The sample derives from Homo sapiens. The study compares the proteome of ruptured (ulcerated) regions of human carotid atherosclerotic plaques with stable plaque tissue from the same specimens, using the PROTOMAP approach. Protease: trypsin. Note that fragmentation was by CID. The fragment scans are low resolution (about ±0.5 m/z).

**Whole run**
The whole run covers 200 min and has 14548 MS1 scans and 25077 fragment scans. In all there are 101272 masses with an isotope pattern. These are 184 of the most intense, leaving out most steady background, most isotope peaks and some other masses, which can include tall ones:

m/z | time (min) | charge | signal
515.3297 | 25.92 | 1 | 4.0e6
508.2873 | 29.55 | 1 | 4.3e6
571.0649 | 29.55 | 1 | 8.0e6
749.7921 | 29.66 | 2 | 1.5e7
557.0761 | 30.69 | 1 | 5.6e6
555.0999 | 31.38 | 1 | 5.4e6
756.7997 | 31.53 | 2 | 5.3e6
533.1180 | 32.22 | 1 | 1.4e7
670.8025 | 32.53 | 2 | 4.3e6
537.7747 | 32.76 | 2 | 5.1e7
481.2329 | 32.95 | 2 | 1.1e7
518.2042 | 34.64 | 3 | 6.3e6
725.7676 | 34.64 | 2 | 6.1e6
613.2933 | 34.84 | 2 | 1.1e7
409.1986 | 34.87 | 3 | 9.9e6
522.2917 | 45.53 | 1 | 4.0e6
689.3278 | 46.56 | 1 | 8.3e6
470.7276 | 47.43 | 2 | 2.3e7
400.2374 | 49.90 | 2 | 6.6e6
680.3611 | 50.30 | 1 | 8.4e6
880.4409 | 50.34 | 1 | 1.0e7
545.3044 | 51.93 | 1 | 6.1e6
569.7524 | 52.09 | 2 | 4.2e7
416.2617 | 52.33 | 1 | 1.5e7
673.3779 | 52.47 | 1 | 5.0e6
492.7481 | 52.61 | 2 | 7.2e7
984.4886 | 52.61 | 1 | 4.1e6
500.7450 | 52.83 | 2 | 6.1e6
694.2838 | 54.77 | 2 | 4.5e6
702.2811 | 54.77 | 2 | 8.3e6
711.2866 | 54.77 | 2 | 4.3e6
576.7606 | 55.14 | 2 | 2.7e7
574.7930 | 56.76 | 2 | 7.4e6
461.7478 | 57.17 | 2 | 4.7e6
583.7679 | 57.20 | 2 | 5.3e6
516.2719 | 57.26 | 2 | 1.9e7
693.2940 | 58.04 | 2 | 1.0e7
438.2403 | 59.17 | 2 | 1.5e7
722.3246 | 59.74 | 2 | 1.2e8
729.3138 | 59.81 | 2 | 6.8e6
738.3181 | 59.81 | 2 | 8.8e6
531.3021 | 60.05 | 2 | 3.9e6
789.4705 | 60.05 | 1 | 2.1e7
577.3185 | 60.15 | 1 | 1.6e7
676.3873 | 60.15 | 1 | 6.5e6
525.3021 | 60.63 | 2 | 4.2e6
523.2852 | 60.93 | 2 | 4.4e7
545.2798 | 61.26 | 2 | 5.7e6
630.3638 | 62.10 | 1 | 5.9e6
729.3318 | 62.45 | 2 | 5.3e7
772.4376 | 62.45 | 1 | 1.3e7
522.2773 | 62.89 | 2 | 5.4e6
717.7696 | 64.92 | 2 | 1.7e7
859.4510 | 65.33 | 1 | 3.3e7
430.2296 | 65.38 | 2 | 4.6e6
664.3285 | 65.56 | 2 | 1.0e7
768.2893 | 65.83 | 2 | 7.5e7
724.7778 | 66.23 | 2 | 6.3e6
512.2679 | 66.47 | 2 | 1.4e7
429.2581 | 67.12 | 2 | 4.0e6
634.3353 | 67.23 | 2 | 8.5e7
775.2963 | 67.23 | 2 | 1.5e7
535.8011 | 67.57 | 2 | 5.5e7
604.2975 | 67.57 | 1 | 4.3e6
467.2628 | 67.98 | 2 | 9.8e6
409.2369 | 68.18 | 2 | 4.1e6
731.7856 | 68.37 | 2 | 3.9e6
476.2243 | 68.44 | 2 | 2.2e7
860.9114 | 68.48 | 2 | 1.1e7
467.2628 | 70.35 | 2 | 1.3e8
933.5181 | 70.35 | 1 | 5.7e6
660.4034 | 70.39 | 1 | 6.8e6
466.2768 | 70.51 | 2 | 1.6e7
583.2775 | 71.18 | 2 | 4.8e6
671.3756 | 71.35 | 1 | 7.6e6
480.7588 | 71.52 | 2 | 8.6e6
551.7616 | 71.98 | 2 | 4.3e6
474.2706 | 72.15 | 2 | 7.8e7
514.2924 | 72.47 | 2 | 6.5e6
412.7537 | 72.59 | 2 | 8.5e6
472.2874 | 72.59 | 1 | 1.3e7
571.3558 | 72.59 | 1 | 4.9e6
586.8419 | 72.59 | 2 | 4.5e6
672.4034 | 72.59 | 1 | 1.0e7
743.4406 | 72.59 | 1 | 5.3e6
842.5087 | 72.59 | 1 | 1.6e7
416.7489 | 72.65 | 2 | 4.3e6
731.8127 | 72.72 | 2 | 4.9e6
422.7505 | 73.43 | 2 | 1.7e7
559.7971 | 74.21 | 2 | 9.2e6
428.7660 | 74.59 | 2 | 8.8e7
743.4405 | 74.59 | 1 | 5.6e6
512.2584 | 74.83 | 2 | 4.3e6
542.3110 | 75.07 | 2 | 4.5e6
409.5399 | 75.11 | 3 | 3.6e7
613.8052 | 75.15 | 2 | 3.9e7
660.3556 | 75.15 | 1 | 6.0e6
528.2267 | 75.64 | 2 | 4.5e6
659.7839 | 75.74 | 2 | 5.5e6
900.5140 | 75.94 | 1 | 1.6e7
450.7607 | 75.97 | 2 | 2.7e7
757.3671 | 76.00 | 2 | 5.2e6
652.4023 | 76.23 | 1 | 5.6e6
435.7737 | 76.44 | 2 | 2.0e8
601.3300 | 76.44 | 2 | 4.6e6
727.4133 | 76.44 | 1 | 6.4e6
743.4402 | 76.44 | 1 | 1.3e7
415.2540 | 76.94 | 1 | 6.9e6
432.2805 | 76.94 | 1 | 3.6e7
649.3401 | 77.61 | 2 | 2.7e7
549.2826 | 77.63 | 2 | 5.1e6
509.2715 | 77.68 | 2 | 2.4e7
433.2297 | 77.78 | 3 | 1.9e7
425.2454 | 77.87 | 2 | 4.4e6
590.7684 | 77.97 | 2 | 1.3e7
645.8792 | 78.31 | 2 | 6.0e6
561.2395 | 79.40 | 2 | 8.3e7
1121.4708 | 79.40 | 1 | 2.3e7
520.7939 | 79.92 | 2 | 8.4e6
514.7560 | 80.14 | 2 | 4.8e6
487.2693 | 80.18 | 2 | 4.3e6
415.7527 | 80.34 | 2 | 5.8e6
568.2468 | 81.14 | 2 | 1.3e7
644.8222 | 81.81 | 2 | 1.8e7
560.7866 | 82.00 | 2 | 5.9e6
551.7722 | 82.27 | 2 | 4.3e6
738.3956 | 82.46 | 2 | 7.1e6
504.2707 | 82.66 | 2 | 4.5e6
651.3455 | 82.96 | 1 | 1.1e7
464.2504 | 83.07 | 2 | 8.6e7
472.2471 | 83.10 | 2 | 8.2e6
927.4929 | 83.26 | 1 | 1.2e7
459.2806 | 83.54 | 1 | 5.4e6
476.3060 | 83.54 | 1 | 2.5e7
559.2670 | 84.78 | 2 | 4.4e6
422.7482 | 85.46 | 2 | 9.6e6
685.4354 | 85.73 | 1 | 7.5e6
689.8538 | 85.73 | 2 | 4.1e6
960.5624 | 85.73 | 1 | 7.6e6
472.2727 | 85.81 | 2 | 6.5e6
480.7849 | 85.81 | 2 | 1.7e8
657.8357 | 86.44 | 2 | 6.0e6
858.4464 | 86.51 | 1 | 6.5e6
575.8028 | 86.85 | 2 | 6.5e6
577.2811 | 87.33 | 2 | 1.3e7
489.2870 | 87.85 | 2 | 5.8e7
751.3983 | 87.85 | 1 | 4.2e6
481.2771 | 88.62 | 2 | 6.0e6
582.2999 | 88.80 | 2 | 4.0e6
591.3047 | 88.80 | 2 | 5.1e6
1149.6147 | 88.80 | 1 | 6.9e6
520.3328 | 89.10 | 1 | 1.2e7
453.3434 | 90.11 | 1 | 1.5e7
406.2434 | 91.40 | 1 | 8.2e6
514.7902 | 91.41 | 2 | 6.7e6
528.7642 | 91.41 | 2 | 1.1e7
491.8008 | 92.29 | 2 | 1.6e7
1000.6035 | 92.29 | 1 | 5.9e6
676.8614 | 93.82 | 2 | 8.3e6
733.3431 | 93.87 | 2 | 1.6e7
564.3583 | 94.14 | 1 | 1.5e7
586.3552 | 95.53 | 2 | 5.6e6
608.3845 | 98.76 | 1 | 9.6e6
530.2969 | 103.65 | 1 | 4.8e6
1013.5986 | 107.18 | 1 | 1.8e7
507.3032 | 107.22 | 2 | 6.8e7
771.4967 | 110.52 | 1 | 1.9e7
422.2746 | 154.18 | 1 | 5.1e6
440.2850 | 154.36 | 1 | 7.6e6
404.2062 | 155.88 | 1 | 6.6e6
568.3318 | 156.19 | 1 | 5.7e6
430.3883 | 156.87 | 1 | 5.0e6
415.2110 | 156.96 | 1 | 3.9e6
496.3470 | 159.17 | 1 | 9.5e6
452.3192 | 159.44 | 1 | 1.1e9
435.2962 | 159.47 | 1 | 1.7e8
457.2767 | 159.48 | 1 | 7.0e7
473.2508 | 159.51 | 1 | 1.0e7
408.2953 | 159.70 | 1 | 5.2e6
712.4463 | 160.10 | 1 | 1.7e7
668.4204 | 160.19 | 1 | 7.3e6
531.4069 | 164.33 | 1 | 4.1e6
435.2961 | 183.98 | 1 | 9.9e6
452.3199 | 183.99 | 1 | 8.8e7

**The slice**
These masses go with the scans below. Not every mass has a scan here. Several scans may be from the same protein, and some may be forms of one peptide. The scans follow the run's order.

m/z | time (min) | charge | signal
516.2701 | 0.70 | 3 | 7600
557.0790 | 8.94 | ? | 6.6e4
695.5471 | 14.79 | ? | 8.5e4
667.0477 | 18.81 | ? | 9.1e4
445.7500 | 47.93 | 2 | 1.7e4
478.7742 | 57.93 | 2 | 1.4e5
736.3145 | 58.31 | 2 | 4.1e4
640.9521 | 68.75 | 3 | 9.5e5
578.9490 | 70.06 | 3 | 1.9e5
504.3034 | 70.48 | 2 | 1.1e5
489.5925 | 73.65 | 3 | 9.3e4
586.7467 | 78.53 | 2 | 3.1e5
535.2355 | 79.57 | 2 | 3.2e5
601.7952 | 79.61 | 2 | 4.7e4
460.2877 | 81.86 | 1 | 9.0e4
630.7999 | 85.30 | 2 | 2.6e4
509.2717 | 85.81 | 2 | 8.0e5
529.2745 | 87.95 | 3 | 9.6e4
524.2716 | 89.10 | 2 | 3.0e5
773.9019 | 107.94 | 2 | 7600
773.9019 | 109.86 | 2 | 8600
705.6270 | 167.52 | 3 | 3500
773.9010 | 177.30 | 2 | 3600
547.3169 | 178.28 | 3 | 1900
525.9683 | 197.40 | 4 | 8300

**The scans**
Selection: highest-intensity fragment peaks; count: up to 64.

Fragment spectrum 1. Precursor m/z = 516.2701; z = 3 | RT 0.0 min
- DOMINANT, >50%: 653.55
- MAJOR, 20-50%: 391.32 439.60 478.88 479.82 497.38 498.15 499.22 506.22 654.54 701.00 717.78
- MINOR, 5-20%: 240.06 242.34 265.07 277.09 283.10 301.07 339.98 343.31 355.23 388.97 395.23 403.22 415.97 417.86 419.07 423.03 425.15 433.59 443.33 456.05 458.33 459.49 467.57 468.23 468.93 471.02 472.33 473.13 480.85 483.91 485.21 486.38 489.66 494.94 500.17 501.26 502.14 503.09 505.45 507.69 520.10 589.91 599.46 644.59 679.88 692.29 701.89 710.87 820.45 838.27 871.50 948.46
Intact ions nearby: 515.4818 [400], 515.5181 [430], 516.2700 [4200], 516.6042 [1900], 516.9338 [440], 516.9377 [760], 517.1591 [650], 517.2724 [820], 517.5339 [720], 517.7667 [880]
Top candidate: LKEC(+57.02)C(+57.02)EKPLLEK [65%]
Protein: Albumin (ALB, P02768), if the peptide is right
Marked peaks: b2 at 242.34, a3 at 343.31, y11(3+) at 478.88, y5 at 599.46, y10(2+) at 653.55, b11(2+) at 701.00, y11(2+) at 717.78, b6 at 820.45, b7 at 948.46

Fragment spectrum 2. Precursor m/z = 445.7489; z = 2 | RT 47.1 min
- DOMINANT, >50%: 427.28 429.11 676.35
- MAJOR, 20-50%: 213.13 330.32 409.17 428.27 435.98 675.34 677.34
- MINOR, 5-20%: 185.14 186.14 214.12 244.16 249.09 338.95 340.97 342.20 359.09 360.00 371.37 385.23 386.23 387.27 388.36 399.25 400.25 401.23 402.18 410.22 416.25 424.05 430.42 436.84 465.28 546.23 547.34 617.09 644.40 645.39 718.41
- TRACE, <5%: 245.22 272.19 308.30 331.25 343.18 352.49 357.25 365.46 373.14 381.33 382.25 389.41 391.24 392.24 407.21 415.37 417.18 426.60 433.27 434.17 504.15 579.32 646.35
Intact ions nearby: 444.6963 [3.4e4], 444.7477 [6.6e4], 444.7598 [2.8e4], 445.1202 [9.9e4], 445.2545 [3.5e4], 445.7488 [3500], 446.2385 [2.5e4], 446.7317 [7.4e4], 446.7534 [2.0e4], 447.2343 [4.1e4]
Top candidate: IGTSTSPPK at M+3 [40%]; or LVEIDNGK at M+3 [10%]
Different peptides fit this precursor.
Protein: Protein SERAC1 (SERAC1, Q96JX3), if the peptide is right
Marked peaks, taking the likeliest candidate: b3 at 272.19, y4 at 428.27, b6 at 547.34, b7 at 644.40

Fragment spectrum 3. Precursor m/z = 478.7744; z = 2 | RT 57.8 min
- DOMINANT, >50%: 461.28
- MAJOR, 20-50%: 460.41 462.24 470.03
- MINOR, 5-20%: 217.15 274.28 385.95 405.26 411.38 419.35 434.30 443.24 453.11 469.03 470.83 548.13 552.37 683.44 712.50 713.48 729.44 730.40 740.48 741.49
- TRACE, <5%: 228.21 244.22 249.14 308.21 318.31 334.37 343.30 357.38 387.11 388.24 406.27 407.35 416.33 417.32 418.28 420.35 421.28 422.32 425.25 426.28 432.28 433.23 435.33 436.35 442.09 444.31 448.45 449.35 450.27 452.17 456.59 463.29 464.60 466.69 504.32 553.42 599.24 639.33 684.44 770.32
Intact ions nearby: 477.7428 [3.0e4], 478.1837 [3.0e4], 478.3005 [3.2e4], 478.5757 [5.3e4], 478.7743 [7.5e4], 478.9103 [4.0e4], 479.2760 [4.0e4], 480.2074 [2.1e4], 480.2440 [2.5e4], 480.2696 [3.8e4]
Top candidate: ENIKDIPK [45%]
Protein: Intermembrane lipid transfer protein VPS13B (VPS13B, Q7Z7G8), if the peptide is right
Marked peaks: prec-18(2+) at 470.03

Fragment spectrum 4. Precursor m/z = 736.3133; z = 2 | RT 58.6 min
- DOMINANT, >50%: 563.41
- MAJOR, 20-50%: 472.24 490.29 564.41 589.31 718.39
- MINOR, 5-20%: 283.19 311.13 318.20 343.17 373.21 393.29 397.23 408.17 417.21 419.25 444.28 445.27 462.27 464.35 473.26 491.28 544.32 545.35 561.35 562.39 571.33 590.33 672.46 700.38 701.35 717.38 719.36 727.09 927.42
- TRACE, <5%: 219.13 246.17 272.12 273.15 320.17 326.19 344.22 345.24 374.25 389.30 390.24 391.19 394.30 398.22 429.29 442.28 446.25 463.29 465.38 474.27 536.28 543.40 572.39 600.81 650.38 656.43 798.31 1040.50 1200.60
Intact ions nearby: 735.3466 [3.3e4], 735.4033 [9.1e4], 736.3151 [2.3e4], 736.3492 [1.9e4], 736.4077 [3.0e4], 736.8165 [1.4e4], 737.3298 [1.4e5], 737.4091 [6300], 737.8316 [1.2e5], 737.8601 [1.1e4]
Top candidate: TAVC(+57.02)IENSC(+57.02)M(+15.99)E(+14.02)K [25%]
Protein: Periostin (POSTN, Q15063), if the peptide is right
Marked peaks: y2-17 at 273.15, y3-18 at 419.25, y7(2+) at 464.35, y9(2+) at 600.81, y10(2+) at 650.38, b6-18 at 656.43, y6 at 798.31, y7 at 927.42, y8 at 1040.50, y9 at 1200.60

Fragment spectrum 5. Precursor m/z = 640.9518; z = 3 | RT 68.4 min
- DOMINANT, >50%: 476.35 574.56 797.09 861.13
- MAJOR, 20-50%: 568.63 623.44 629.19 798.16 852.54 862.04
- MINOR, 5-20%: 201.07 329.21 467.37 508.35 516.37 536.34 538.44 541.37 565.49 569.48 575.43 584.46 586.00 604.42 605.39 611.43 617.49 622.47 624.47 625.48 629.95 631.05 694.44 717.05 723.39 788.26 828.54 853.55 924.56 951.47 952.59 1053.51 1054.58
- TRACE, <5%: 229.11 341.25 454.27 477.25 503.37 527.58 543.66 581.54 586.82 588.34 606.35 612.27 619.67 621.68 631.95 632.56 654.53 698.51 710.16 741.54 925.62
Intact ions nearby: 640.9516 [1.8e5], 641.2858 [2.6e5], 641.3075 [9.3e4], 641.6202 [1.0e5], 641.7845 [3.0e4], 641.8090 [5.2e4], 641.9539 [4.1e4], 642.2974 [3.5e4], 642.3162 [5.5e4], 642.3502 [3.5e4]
Top candidate: AEQC(+57.02)C(+71.04)EETASSISLHGK [70%]
Protein: Complement component C9 (C9, P02748), if the peptide is right
Marked peaks: b2 at 201.07, b3 at 329.21, y3 at 341.25, y4 at 454.27, y5 at 541.37, y11(2+) at 565.49, y15(3+) at 574.56, y16-18(3+) at 611.43, y6 at 654.53, y13(2+) at 717.05, y7-18 at 723.39, y7 at 741.54, y14(2+) at 797.09, y8 at 828.54, y15(2+) at 861.13

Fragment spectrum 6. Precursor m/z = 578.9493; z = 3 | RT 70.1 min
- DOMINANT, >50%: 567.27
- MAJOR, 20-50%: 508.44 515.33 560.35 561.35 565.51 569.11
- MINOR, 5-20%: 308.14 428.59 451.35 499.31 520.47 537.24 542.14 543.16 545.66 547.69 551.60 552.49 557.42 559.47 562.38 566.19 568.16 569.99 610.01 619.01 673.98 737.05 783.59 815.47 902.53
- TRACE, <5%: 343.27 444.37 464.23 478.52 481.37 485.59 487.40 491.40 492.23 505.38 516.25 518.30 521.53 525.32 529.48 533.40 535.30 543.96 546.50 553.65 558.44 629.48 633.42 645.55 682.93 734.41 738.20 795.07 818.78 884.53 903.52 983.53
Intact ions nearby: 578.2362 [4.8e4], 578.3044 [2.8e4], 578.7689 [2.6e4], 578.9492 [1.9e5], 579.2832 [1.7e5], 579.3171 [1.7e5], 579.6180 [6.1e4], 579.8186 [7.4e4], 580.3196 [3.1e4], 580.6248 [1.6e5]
Top candidate: LGSLGAAC(+71.04)EQTQTEGAK [35%]
Protein: Complement component C8 alpha chain (C8A, P07357), if the peptide is right
Marked peaks: b6 at 499.31, y5 at 505.38, y11-18(2+) at 610.01, y11(2+) at 619.01, y6 at 633.42, y13-18(2+) at 673.98, y13(2+) at 682.93, y7 at 734.41

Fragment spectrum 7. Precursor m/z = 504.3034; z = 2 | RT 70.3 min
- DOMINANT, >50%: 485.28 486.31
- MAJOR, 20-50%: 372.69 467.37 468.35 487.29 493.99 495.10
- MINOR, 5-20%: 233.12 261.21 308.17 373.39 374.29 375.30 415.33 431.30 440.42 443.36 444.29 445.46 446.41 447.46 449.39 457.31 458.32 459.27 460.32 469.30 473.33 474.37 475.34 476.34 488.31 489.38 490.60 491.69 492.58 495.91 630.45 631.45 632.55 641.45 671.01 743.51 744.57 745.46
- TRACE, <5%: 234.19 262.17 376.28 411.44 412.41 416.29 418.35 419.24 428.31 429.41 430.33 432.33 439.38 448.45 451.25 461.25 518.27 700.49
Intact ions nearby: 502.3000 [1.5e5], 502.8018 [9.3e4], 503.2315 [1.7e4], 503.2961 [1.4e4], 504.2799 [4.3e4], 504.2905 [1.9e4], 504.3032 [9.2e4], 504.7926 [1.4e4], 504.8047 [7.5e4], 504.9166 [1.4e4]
Top candidate: M(+15.99)LIKENIK at M+3 [45%]; or M(+15.99)LLLTKNR at M+3 [10%]
Different peptides fit this precursor.
Protein: Intermembrane lipid transfer protein VPS13B (VPS13B, Q7Z7G8), if the peptide is right
Marked peaks, taking the likeliest candidate: a2 at 233.12, b2 at 261.21, b3 or y3 at 374.29, a4 at 474.37, b4-17 or y4-18 at 485.28, y4-17 at 486.31, y4-17+i at 487.29, prec-18(2+) at 493.99, y5 or b5 at 631.45, y6 at 744.57

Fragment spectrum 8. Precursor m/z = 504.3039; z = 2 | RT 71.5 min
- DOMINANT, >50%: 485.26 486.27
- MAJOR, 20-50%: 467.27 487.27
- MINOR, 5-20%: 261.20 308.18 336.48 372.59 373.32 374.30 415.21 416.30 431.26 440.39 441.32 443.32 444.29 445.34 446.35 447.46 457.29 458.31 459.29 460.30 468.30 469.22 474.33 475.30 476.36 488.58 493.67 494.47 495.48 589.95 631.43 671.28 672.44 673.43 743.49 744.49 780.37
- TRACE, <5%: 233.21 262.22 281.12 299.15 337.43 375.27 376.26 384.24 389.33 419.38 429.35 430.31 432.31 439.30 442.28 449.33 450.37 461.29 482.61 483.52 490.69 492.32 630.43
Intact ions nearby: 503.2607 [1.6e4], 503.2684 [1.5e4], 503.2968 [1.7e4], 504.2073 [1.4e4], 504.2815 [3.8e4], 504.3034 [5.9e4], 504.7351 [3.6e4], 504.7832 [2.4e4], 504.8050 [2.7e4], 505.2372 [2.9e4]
Top candidate: M(+15.99)LIKENIK at M+3 [40%]; or M(+15.99)LLLTKNR at M+3 [5%]
Different peptides fit this precursor.
Protein: Intermembrane lipid transfer protein VPS13B (VPS13B, Q7Z7G8), if the peptide is right
Marked peaks, taking the likeliest candidate: a2 at 233.21, b2 at 261.20, a4 at 474.33, b4-17 or y4-18 at 485.26, prec-18(2+) at 493.67, y6 at 744.49

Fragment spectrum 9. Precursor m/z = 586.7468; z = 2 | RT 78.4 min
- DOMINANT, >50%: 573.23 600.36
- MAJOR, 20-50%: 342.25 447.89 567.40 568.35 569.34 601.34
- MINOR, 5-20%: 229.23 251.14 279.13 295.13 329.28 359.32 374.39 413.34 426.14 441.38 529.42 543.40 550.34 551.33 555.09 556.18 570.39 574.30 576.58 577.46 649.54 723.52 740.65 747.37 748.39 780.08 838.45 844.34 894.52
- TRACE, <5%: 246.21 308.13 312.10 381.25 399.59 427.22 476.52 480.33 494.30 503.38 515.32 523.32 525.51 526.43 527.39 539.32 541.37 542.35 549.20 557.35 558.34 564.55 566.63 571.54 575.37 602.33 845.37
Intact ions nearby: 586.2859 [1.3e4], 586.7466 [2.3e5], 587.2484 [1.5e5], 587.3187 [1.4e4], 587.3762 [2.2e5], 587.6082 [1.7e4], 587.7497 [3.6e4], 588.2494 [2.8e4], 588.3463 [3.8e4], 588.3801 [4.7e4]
Top candidate: DYFM(+15.99)PC(+71.04)PGR [90%]
Protein: Hemopexin (HPX, P02790)
Marked peaks: a2 at 251.14, b2 at 279.13, y3 at 329.28, b3 at 426.14, b3+i at 427.22, y7(2+) at 447.89, y4 at 503.38, b4 at 573.23, b4+i at 574.30, y5 at 600.36, y5+i at 601.34, y6 at 747.37, y6+i at 748.39, b6 at 844.34, b6+i at 845.37, y7 at 894.52

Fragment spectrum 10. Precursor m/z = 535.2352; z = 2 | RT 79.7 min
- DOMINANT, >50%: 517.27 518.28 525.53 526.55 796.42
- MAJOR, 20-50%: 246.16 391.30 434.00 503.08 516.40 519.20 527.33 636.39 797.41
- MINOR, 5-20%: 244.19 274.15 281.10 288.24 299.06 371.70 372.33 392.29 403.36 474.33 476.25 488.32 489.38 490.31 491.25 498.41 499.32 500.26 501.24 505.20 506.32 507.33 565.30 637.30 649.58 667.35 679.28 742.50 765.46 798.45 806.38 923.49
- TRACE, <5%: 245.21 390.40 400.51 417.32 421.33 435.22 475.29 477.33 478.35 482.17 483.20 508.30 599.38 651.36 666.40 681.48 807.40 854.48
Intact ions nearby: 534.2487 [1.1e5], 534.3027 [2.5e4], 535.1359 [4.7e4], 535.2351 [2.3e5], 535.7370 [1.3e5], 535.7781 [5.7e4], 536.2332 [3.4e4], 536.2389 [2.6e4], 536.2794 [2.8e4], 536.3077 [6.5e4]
Top candidate: C(+57.02)LC(+57.02)AC(+71.04)PFK [90%]
Protein: Complement component C9 (C9, P02748)
Marked peaks: a2 at 246.16, b2 at 274.15, y3 at 391.30, y3+i at 392.29, b4 at 505.20, prec-18(2+) at 526.55, y4 at 565.30, y5 at 636.39, y5+i at 637.30, b5 at 679.28, y6 at 796.42, y6+i at 797.41, b7 at 923.49

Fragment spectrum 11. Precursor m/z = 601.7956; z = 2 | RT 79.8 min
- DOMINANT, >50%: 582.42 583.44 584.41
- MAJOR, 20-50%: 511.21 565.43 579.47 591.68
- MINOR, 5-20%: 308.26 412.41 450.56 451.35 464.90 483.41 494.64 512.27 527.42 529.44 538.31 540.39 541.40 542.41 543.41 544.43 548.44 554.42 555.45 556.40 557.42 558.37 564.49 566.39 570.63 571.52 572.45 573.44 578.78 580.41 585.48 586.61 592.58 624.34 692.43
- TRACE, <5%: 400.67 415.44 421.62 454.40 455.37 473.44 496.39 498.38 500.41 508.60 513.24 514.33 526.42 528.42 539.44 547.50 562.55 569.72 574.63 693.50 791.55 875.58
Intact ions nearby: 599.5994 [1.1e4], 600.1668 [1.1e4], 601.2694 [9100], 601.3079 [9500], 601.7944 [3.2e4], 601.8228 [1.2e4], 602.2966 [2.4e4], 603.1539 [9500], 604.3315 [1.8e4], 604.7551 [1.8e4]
Top candidate: (-17.03)-QATQVLQEM(+15.99)R [90%]
Protein: Pleckstrin homology domain-containing family O member 2 (PLEKHO2, Q8TD55)
Marked peaks: y3 at 451.35, b5 at 511.21, b5+i at 512.27, y4 at 579.47, y4+i at 580.41, b6 at 624.34, y5 at 692.43, y5+i at 693.50, y6 at 791.55

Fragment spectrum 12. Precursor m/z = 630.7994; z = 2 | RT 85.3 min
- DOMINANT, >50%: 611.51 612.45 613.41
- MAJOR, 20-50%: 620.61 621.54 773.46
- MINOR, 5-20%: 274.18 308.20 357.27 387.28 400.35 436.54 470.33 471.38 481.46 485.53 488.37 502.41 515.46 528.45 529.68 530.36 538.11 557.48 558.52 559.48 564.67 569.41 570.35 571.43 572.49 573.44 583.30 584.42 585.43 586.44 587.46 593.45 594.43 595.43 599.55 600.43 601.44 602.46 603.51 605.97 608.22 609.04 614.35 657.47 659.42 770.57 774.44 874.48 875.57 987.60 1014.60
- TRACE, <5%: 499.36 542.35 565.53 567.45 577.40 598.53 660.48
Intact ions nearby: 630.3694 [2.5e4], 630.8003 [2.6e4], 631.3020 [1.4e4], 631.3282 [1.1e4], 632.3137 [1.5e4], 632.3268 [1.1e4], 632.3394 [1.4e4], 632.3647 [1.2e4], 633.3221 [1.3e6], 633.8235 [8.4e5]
Top candidate: SWITPC(+71.04)PEEK [70%]
Protein: Phosphatidylinositol-glycan-specific phospholipase D (GPLD1, P80108), if the peptide is right
Marked peaks: b2 at 274.18, b4-18 at 470.33, b4 at 488.37, y4 at 502.41, b5-18 at 567.45, b5 at 585.43, y5-17 at 659.42, y6 at 773.46, y6+i at 774.44, y7 at 874.48, y7+i at 875.57, y8 at 987.60

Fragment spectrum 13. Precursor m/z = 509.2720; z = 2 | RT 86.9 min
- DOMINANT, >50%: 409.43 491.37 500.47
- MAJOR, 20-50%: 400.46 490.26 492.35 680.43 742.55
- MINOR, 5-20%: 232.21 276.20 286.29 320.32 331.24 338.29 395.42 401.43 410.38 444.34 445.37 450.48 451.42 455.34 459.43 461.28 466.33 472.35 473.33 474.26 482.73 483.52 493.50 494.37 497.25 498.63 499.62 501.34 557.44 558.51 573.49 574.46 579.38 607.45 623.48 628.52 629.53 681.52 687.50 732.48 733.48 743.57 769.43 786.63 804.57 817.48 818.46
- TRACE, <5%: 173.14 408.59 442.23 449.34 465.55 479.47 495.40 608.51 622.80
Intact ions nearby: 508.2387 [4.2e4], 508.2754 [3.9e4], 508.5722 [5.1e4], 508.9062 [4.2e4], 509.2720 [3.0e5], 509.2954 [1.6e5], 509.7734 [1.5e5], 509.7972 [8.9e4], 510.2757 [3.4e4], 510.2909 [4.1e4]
Top candidate: none found

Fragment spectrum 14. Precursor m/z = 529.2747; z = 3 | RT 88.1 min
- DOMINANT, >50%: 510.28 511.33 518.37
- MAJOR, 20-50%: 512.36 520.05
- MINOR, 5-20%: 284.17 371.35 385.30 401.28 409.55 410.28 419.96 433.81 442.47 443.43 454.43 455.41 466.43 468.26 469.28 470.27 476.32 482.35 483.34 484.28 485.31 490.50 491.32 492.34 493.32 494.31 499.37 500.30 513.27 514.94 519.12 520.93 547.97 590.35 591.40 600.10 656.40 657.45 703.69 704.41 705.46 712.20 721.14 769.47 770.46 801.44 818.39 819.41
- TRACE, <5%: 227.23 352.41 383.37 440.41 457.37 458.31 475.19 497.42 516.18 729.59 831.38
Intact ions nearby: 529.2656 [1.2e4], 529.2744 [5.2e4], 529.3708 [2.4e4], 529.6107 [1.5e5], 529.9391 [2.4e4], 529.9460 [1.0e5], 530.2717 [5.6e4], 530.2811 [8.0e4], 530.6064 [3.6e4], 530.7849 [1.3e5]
Top candidate: none found

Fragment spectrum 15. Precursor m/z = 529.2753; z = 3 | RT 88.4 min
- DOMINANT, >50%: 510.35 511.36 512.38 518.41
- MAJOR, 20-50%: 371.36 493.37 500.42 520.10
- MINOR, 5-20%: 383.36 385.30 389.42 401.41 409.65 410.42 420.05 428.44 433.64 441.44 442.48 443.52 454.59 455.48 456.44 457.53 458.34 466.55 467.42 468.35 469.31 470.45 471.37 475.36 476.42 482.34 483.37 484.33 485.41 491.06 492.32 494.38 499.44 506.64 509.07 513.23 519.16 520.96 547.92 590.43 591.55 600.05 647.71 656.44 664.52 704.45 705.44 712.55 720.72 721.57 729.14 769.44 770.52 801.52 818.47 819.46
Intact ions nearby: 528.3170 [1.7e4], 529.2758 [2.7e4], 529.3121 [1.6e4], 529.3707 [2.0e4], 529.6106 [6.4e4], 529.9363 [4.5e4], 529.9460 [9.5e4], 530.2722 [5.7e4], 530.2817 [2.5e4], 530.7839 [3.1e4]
Top candidate: unidentified

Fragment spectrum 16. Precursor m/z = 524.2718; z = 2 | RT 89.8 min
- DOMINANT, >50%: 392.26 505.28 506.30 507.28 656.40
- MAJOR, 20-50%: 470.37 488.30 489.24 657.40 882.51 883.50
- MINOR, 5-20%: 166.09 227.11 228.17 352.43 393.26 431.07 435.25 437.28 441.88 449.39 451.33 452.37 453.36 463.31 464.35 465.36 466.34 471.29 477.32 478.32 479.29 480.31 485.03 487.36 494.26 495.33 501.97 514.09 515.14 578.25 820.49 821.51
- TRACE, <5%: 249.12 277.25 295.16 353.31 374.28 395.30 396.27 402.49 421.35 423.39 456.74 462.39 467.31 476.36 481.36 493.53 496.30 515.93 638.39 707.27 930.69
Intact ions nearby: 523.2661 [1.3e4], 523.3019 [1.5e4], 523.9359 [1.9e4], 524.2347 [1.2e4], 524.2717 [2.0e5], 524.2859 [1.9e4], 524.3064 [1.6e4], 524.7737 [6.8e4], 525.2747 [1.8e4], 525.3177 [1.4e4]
Top candidate: VKIEGEPEF [99%]
Protein: Periostin (POSTN, Q15063)
Marked peaks: y1 at 166.09, y2-18 at 277.25, y2 at 295.16, y3-18 at 374.28, y3 at 392.26, y3+i at 393.26, b8(2+) at 441.88, b4-18 at 452.37, b4 at 470.37, prec-18(2+) at 515.14, y5 at 578.25, b6-18 at 638.39, b6 at 656.40, b6+i at 657.40, y6 at 707.27, y7 at 820.49, y7+i at 821.51, b8 at 882.51, b8+i at 883.50

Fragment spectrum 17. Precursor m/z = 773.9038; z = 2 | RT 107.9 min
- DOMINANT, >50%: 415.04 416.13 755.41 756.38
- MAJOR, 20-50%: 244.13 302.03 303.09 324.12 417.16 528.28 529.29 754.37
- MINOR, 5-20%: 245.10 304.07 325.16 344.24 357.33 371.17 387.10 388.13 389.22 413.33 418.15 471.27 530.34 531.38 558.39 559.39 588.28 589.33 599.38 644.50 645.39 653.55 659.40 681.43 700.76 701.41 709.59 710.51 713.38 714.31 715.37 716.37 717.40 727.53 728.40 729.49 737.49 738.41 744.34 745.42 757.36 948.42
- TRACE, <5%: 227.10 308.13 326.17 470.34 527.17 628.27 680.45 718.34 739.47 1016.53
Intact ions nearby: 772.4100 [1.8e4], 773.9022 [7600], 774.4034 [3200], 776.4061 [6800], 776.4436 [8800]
Top candidate: LKEC(+57.02)C(+57.02)EKPLLEK [60%]
Protein: Albumin (ALB, P02768), if the peptide is right
Marked peaks: b3 at 371.17, y5 at 599.38, y10-18(2+) at 644.50, y10(2+) at 653.55, y6-18 at 709.59, y6-17 at 710.51, y6 at 727.53, b7 at 948.42, y8 at 1016.53

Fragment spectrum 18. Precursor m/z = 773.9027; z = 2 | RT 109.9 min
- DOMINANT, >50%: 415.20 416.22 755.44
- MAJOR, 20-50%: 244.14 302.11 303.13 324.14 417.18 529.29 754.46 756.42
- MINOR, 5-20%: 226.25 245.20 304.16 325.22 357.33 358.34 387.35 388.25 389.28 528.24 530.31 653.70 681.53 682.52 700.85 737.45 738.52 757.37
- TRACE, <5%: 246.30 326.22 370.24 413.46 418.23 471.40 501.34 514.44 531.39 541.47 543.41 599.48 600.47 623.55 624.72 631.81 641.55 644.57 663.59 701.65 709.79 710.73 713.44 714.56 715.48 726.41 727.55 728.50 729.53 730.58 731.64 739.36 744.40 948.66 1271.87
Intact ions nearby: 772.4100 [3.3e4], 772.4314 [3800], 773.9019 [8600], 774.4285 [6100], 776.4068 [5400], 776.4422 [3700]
Top candidate: LKEC(+57.02)C(+57.02)EKPLLEK [60%]
Protein: Albumin (ALB, P02768), if the peptide is right
Marked peaks: y5 at 599.48, b11(2+) at 700.85, y6 at 727.55

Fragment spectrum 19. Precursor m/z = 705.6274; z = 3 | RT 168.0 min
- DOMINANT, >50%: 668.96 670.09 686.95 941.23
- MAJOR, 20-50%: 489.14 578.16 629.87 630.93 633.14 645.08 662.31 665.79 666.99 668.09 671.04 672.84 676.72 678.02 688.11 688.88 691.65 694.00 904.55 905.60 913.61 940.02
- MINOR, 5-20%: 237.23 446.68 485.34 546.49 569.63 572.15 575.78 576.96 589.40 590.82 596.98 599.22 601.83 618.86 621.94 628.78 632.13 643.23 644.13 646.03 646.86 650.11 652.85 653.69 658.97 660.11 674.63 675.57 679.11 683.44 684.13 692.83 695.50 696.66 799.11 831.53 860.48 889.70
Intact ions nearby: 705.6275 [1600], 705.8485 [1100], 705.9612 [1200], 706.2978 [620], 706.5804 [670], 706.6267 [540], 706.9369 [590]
Top candidate: MEIDDGTSAWGDPSNYNNK at M+1 [10%]; or MEIDDGTSAWGDPSN(+0.98)YNNK [10%]; or MEIDDGTSAWGDPSNYN(+0.98)NK [10%]; or MEIDDGTSAWGDPSNYNN(+0.98)K [5%]
Either deamidation, or the instrument picked a heavier isotope.
Protein: Trinucleotide repeat-containing gene 6C protein (TNRC6C, Q9HCJ0), if the peptide is right
Marked peaks, taking the likeliest candidate: b4 at 489.14, y11(2+) at 633.14, b6-18 at 643.23, y12(2+) at 676.72

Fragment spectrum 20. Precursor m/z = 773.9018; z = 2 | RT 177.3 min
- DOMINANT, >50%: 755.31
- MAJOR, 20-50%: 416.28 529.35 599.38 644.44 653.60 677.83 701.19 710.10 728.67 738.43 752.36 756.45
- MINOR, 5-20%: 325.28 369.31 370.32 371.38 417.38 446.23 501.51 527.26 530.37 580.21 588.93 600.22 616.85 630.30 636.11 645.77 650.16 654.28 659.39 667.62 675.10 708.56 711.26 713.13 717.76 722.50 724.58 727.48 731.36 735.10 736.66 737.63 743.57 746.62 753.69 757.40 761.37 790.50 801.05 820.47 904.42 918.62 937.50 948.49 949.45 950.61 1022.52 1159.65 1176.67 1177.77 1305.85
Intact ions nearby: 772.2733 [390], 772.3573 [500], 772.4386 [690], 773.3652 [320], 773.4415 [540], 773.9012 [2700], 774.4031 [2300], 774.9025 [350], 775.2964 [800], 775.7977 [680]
Top candidate: LKEC(+57.02)C(+57.02)EKPLLEK [85%]; or LKEC(+71.04)C(+57.02)DKPLLEK [5%]
Different peptides fit this precursor.
Protein: Albumin (ALB, P02768)
Marked peaks, taking the likeliest candidate: b3 at 371.38, y9(2+) at 588.93, y5 at 599.38, y5+i at 600.22, y10(2+) at 653.60, b11(2+) at 701.19, y6 at 727.48, b6 at 820.47, b7 at 948.49, y9 at 1176.67

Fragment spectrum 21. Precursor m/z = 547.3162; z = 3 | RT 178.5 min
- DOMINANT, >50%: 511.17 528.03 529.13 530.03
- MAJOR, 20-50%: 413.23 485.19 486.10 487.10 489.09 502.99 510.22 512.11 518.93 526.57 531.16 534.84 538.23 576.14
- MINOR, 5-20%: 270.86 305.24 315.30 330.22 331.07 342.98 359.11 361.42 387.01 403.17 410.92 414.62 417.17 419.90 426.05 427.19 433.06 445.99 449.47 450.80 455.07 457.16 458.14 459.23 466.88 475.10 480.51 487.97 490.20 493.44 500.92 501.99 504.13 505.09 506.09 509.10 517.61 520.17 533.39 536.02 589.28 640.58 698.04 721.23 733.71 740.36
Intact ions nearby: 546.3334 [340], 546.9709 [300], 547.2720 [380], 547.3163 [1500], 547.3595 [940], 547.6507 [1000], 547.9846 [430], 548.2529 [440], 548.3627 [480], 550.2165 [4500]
Top candidate: unassigned

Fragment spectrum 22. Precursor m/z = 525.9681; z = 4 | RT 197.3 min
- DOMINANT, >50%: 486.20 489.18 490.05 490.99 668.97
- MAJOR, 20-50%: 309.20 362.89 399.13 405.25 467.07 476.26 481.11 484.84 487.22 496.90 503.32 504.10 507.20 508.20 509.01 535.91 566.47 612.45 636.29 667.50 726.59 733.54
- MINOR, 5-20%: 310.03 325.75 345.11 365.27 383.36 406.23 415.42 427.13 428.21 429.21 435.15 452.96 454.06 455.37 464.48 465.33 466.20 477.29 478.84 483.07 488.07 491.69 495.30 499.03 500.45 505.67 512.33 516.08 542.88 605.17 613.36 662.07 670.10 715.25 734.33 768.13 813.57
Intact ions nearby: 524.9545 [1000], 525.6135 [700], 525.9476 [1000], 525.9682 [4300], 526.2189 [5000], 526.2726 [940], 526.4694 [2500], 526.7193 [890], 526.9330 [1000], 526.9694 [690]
Top candidate: (+42.01)-MASGSC(+57.02)QGC(+57.02)EEDEETLKK [90%]
Protein: Leucine-rich repeat serine/threonine-protein kinase 2 (LRRK2, Q5S007)
Marked peaks: b5 at 476.26, b5+i at 477.29, b6 at 636.29, y12(2+) at 733.54, y13(2+) at 813.57

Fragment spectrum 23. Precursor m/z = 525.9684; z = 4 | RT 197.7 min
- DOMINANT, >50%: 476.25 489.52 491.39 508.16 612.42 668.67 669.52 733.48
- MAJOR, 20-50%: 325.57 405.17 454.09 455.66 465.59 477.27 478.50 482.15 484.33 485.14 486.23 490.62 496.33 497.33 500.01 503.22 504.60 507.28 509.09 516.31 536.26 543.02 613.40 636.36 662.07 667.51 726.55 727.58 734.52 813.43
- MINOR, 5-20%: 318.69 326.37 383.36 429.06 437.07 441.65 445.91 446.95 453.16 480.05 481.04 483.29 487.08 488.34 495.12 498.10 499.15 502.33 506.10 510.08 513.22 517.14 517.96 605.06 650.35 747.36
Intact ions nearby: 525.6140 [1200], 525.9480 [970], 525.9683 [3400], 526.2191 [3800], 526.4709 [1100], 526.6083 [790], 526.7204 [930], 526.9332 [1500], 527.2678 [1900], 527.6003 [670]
Same precursor as scan 22 and at about the same time. Shared peaks include scan 22's b5, b6 and y13(2+).
Top candidate: (+42.01)-MASGSC(+57.02)QGC(+57.02)EEDEETLKK [90%]
Protein: Leucine-rich repeat serine/threonine-protein kinase 2 (LRRK2, Q5S007)
Marked peaks: b5 at 476.25, b5+i at 477.27, y4 at 489.52, b9(2+) at 491.39, b6 at 636.36, y11(2+) at 669.52, y12(2+) or b13-18(2+) at 733.48, y6 or b7-17 at 747.36, y13(2+) at 813.43

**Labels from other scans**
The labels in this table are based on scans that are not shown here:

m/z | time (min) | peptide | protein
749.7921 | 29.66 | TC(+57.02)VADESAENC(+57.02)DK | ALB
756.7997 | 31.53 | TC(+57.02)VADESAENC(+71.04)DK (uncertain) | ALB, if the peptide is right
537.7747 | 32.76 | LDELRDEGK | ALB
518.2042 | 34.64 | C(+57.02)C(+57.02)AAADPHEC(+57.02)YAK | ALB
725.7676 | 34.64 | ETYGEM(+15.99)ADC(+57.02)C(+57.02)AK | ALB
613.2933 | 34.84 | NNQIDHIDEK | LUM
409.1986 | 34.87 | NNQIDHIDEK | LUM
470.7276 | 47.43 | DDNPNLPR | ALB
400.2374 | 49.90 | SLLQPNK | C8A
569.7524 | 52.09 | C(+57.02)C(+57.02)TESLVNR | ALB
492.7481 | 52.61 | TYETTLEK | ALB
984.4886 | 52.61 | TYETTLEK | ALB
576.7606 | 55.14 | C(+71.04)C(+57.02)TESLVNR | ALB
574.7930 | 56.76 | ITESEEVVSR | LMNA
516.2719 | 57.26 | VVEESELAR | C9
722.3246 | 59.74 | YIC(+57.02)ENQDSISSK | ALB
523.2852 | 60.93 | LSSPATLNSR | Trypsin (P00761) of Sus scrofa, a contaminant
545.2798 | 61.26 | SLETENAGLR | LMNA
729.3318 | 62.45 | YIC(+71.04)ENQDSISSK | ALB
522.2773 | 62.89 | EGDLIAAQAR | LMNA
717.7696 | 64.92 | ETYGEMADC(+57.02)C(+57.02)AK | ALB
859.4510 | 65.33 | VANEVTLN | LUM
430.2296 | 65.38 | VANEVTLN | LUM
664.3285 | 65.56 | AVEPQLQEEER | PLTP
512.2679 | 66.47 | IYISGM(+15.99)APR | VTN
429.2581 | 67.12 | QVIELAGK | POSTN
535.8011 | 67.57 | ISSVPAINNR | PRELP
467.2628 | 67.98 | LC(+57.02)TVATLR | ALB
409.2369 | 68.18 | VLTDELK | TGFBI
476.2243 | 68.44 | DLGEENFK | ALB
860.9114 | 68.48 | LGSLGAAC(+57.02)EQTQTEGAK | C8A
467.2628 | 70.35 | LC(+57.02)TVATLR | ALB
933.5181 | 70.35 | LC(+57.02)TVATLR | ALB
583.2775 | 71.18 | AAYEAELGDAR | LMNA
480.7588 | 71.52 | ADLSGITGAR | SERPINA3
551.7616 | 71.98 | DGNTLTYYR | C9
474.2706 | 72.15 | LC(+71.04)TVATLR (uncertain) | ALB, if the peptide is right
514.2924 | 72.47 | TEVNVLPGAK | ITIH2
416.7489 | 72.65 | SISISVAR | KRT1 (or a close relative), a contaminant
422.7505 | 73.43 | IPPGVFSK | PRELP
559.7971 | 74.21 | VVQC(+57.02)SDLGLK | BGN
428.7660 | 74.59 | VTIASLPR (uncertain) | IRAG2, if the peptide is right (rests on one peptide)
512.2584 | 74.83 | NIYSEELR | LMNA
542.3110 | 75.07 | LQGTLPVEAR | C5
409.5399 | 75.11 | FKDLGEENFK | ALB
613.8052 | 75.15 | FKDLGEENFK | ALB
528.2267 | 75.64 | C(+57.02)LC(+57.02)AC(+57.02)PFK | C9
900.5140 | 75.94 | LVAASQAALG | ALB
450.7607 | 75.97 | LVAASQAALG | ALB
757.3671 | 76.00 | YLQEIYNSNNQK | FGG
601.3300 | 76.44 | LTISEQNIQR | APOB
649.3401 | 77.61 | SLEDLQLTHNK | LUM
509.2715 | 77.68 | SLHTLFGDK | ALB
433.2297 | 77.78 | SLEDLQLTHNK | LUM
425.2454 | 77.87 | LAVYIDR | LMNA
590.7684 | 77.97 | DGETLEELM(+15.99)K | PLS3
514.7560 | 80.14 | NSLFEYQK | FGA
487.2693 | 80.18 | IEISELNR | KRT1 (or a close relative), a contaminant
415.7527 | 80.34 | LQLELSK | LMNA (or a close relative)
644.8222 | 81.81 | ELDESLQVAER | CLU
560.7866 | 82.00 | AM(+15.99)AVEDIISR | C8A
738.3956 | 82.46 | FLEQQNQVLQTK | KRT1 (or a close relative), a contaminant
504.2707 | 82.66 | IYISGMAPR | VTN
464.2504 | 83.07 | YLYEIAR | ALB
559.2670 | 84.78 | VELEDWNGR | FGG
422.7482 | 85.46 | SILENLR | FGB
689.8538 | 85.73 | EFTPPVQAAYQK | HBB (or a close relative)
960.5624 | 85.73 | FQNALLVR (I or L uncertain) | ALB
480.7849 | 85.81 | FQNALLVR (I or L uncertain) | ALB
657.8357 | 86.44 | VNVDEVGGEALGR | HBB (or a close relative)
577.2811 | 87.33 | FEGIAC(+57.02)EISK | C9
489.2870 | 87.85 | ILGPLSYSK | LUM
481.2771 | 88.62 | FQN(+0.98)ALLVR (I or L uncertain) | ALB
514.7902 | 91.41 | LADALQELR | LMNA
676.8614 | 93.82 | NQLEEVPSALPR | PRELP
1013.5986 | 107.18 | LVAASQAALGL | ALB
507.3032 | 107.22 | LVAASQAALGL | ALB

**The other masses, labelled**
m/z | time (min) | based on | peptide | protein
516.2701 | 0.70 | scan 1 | LKEC(+57.02)C(+57.02)EKPLLEK (uncertain) | ALB, if the peptide is right
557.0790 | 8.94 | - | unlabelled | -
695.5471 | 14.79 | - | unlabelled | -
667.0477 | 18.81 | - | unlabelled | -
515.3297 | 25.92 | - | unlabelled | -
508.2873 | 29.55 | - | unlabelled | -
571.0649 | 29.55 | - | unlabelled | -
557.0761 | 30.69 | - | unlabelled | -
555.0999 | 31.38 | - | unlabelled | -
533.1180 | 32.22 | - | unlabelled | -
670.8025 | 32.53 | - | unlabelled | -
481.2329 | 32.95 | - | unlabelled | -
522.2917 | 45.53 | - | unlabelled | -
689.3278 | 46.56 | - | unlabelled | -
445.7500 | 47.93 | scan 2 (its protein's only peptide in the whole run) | IGTSTSPPK at M+3 (only a guess) | SERAC1, if the peptide is right (rests on one peptide)
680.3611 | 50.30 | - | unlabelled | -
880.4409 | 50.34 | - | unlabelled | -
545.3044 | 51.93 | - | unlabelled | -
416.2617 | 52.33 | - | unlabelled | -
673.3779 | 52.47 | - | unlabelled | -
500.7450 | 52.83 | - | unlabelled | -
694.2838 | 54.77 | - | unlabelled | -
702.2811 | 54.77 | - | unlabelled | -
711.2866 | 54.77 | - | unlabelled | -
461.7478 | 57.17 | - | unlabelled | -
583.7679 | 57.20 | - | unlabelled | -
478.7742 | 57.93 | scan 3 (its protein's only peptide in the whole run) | ENIKDIPK (only a guess) | VPS13B, if the peptide is right (rests on one peptide)
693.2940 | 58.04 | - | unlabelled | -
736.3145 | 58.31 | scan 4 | TAVC(+57.02)IENSC(+57.02)M(+15.99)E(+14.02)K (only a guess) | POSTN, if the peptide is right
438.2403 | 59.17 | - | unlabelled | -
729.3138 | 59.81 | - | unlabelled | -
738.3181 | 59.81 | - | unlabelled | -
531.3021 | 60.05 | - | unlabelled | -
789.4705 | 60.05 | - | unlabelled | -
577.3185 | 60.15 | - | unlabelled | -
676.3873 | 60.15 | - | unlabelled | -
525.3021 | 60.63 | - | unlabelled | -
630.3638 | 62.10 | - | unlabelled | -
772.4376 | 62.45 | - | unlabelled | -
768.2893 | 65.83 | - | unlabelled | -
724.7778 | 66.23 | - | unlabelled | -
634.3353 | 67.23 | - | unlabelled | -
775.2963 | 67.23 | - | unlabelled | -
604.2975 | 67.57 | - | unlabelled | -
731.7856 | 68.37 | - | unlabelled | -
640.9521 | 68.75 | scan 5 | AEQC(+57.02)C(+71.04)EETASSISLHGK (uncertain) | C9, if the peptide is right
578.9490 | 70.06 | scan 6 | LGSLGAAC(+71.04)EQTQTEGAK (only a guess) | C8A, if the peptide is right
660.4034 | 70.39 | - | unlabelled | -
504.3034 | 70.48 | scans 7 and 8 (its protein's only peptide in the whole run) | M(+15.99)LIKENIK at M+3 (only a guess) | VPS13B, if the peptide is right (rests on one peptide)
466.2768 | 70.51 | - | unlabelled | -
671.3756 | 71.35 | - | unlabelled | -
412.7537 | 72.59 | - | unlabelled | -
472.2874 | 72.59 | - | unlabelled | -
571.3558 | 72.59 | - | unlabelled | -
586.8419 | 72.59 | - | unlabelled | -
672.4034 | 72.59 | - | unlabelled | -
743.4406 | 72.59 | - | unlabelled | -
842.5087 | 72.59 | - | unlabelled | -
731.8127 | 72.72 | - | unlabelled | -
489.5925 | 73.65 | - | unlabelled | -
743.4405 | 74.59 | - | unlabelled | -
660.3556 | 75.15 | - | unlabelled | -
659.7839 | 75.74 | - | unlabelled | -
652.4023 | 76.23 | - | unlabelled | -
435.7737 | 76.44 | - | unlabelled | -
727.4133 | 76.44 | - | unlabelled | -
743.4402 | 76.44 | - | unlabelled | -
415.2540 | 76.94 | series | probably an ethoxylated polymer, one of a series with steps of C2H4O | -
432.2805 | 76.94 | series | probably an ethoxylated polymer, one of a series with steps of C2H4O | -
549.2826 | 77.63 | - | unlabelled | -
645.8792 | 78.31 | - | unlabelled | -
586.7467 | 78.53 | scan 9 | DYFM(+15.99)PC(+71.04)PGR | HPX
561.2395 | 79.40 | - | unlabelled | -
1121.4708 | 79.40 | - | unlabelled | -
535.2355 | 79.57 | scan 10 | C(+57.02)LC(+57.02)AC(+71.04)PFK | C9
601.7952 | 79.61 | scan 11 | (-17.03)-QATQVLQEM(+15.99)R | PLEKHO2
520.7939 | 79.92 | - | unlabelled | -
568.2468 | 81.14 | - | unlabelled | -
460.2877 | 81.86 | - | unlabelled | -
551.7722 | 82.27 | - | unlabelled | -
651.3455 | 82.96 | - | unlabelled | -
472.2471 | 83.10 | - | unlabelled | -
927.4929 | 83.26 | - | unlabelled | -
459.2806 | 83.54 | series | probably an ethoxylated polymer, one of a series with steps of C2H4O | -
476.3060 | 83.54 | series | probably an ethoxylated polymer, one of a series with steps of C2H4O | -
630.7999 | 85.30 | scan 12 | SWITPC(+71.04)PEEK (uncertain) | GPLD1, if the peptide is right
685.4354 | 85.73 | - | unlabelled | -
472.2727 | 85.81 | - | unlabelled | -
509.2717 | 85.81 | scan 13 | unlabelled | -
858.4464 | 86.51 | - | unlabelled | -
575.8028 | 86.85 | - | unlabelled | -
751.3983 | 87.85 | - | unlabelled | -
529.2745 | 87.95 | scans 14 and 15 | unlabelled | -
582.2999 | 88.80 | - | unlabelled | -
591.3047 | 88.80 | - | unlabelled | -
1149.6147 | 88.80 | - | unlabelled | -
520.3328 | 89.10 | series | probably an ethoxylated polymer, one of a series with steps of C2H4O | -
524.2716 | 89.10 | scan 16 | VKIEGEPEF | POSTN
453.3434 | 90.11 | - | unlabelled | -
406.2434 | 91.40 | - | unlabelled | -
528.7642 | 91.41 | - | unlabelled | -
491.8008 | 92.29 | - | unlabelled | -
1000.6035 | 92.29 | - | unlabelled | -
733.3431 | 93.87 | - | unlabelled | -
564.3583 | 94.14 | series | probably an ethoxylated polymer, one of a series with steps of C2H4O | -
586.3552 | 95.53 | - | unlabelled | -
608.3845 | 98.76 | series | probably an ethoxylated polymer, one of a series with steps of C2H4O | -
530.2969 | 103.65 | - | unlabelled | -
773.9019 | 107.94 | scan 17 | LKEC(+57.02)C(+57.02)EKPLLEK (uncertain) | ALB, if the peptide is right
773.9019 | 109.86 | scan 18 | LKEC(+57.02)C(+57.02)EKPLLEK (uncertain) | ALB, if the peptide is right
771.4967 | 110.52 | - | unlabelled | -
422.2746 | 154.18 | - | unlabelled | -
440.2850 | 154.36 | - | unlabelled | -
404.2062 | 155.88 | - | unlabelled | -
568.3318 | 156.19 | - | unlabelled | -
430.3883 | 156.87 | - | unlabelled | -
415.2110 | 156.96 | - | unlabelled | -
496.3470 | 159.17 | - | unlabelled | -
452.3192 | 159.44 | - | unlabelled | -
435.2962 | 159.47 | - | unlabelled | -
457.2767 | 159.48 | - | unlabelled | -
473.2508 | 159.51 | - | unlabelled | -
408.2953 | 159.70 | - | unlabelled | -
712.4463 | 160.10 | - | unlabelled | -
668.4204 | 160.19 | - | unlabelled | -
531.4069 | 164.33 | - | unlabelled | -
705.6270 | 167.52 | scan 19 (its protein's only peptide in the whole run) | MEIDDGTSAWGDPSNYNNK at M+1 (only a guess) | TNRC6C, if the peptide is right (rests on one peptide)
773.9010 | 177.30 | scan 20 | LKEC(+57.02)C(+57.02)EKPLLEK | ALB
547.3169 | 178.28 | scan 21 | unlabelled | -
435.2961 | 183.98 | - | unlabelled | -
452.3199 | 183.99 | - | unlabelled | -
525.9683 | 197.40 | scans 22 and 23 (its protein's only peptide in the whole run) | (+42.01)-MASGSC(+57.02)QGC(+57.02)EEDEETLKK | LRRK2 (rests on one peptide)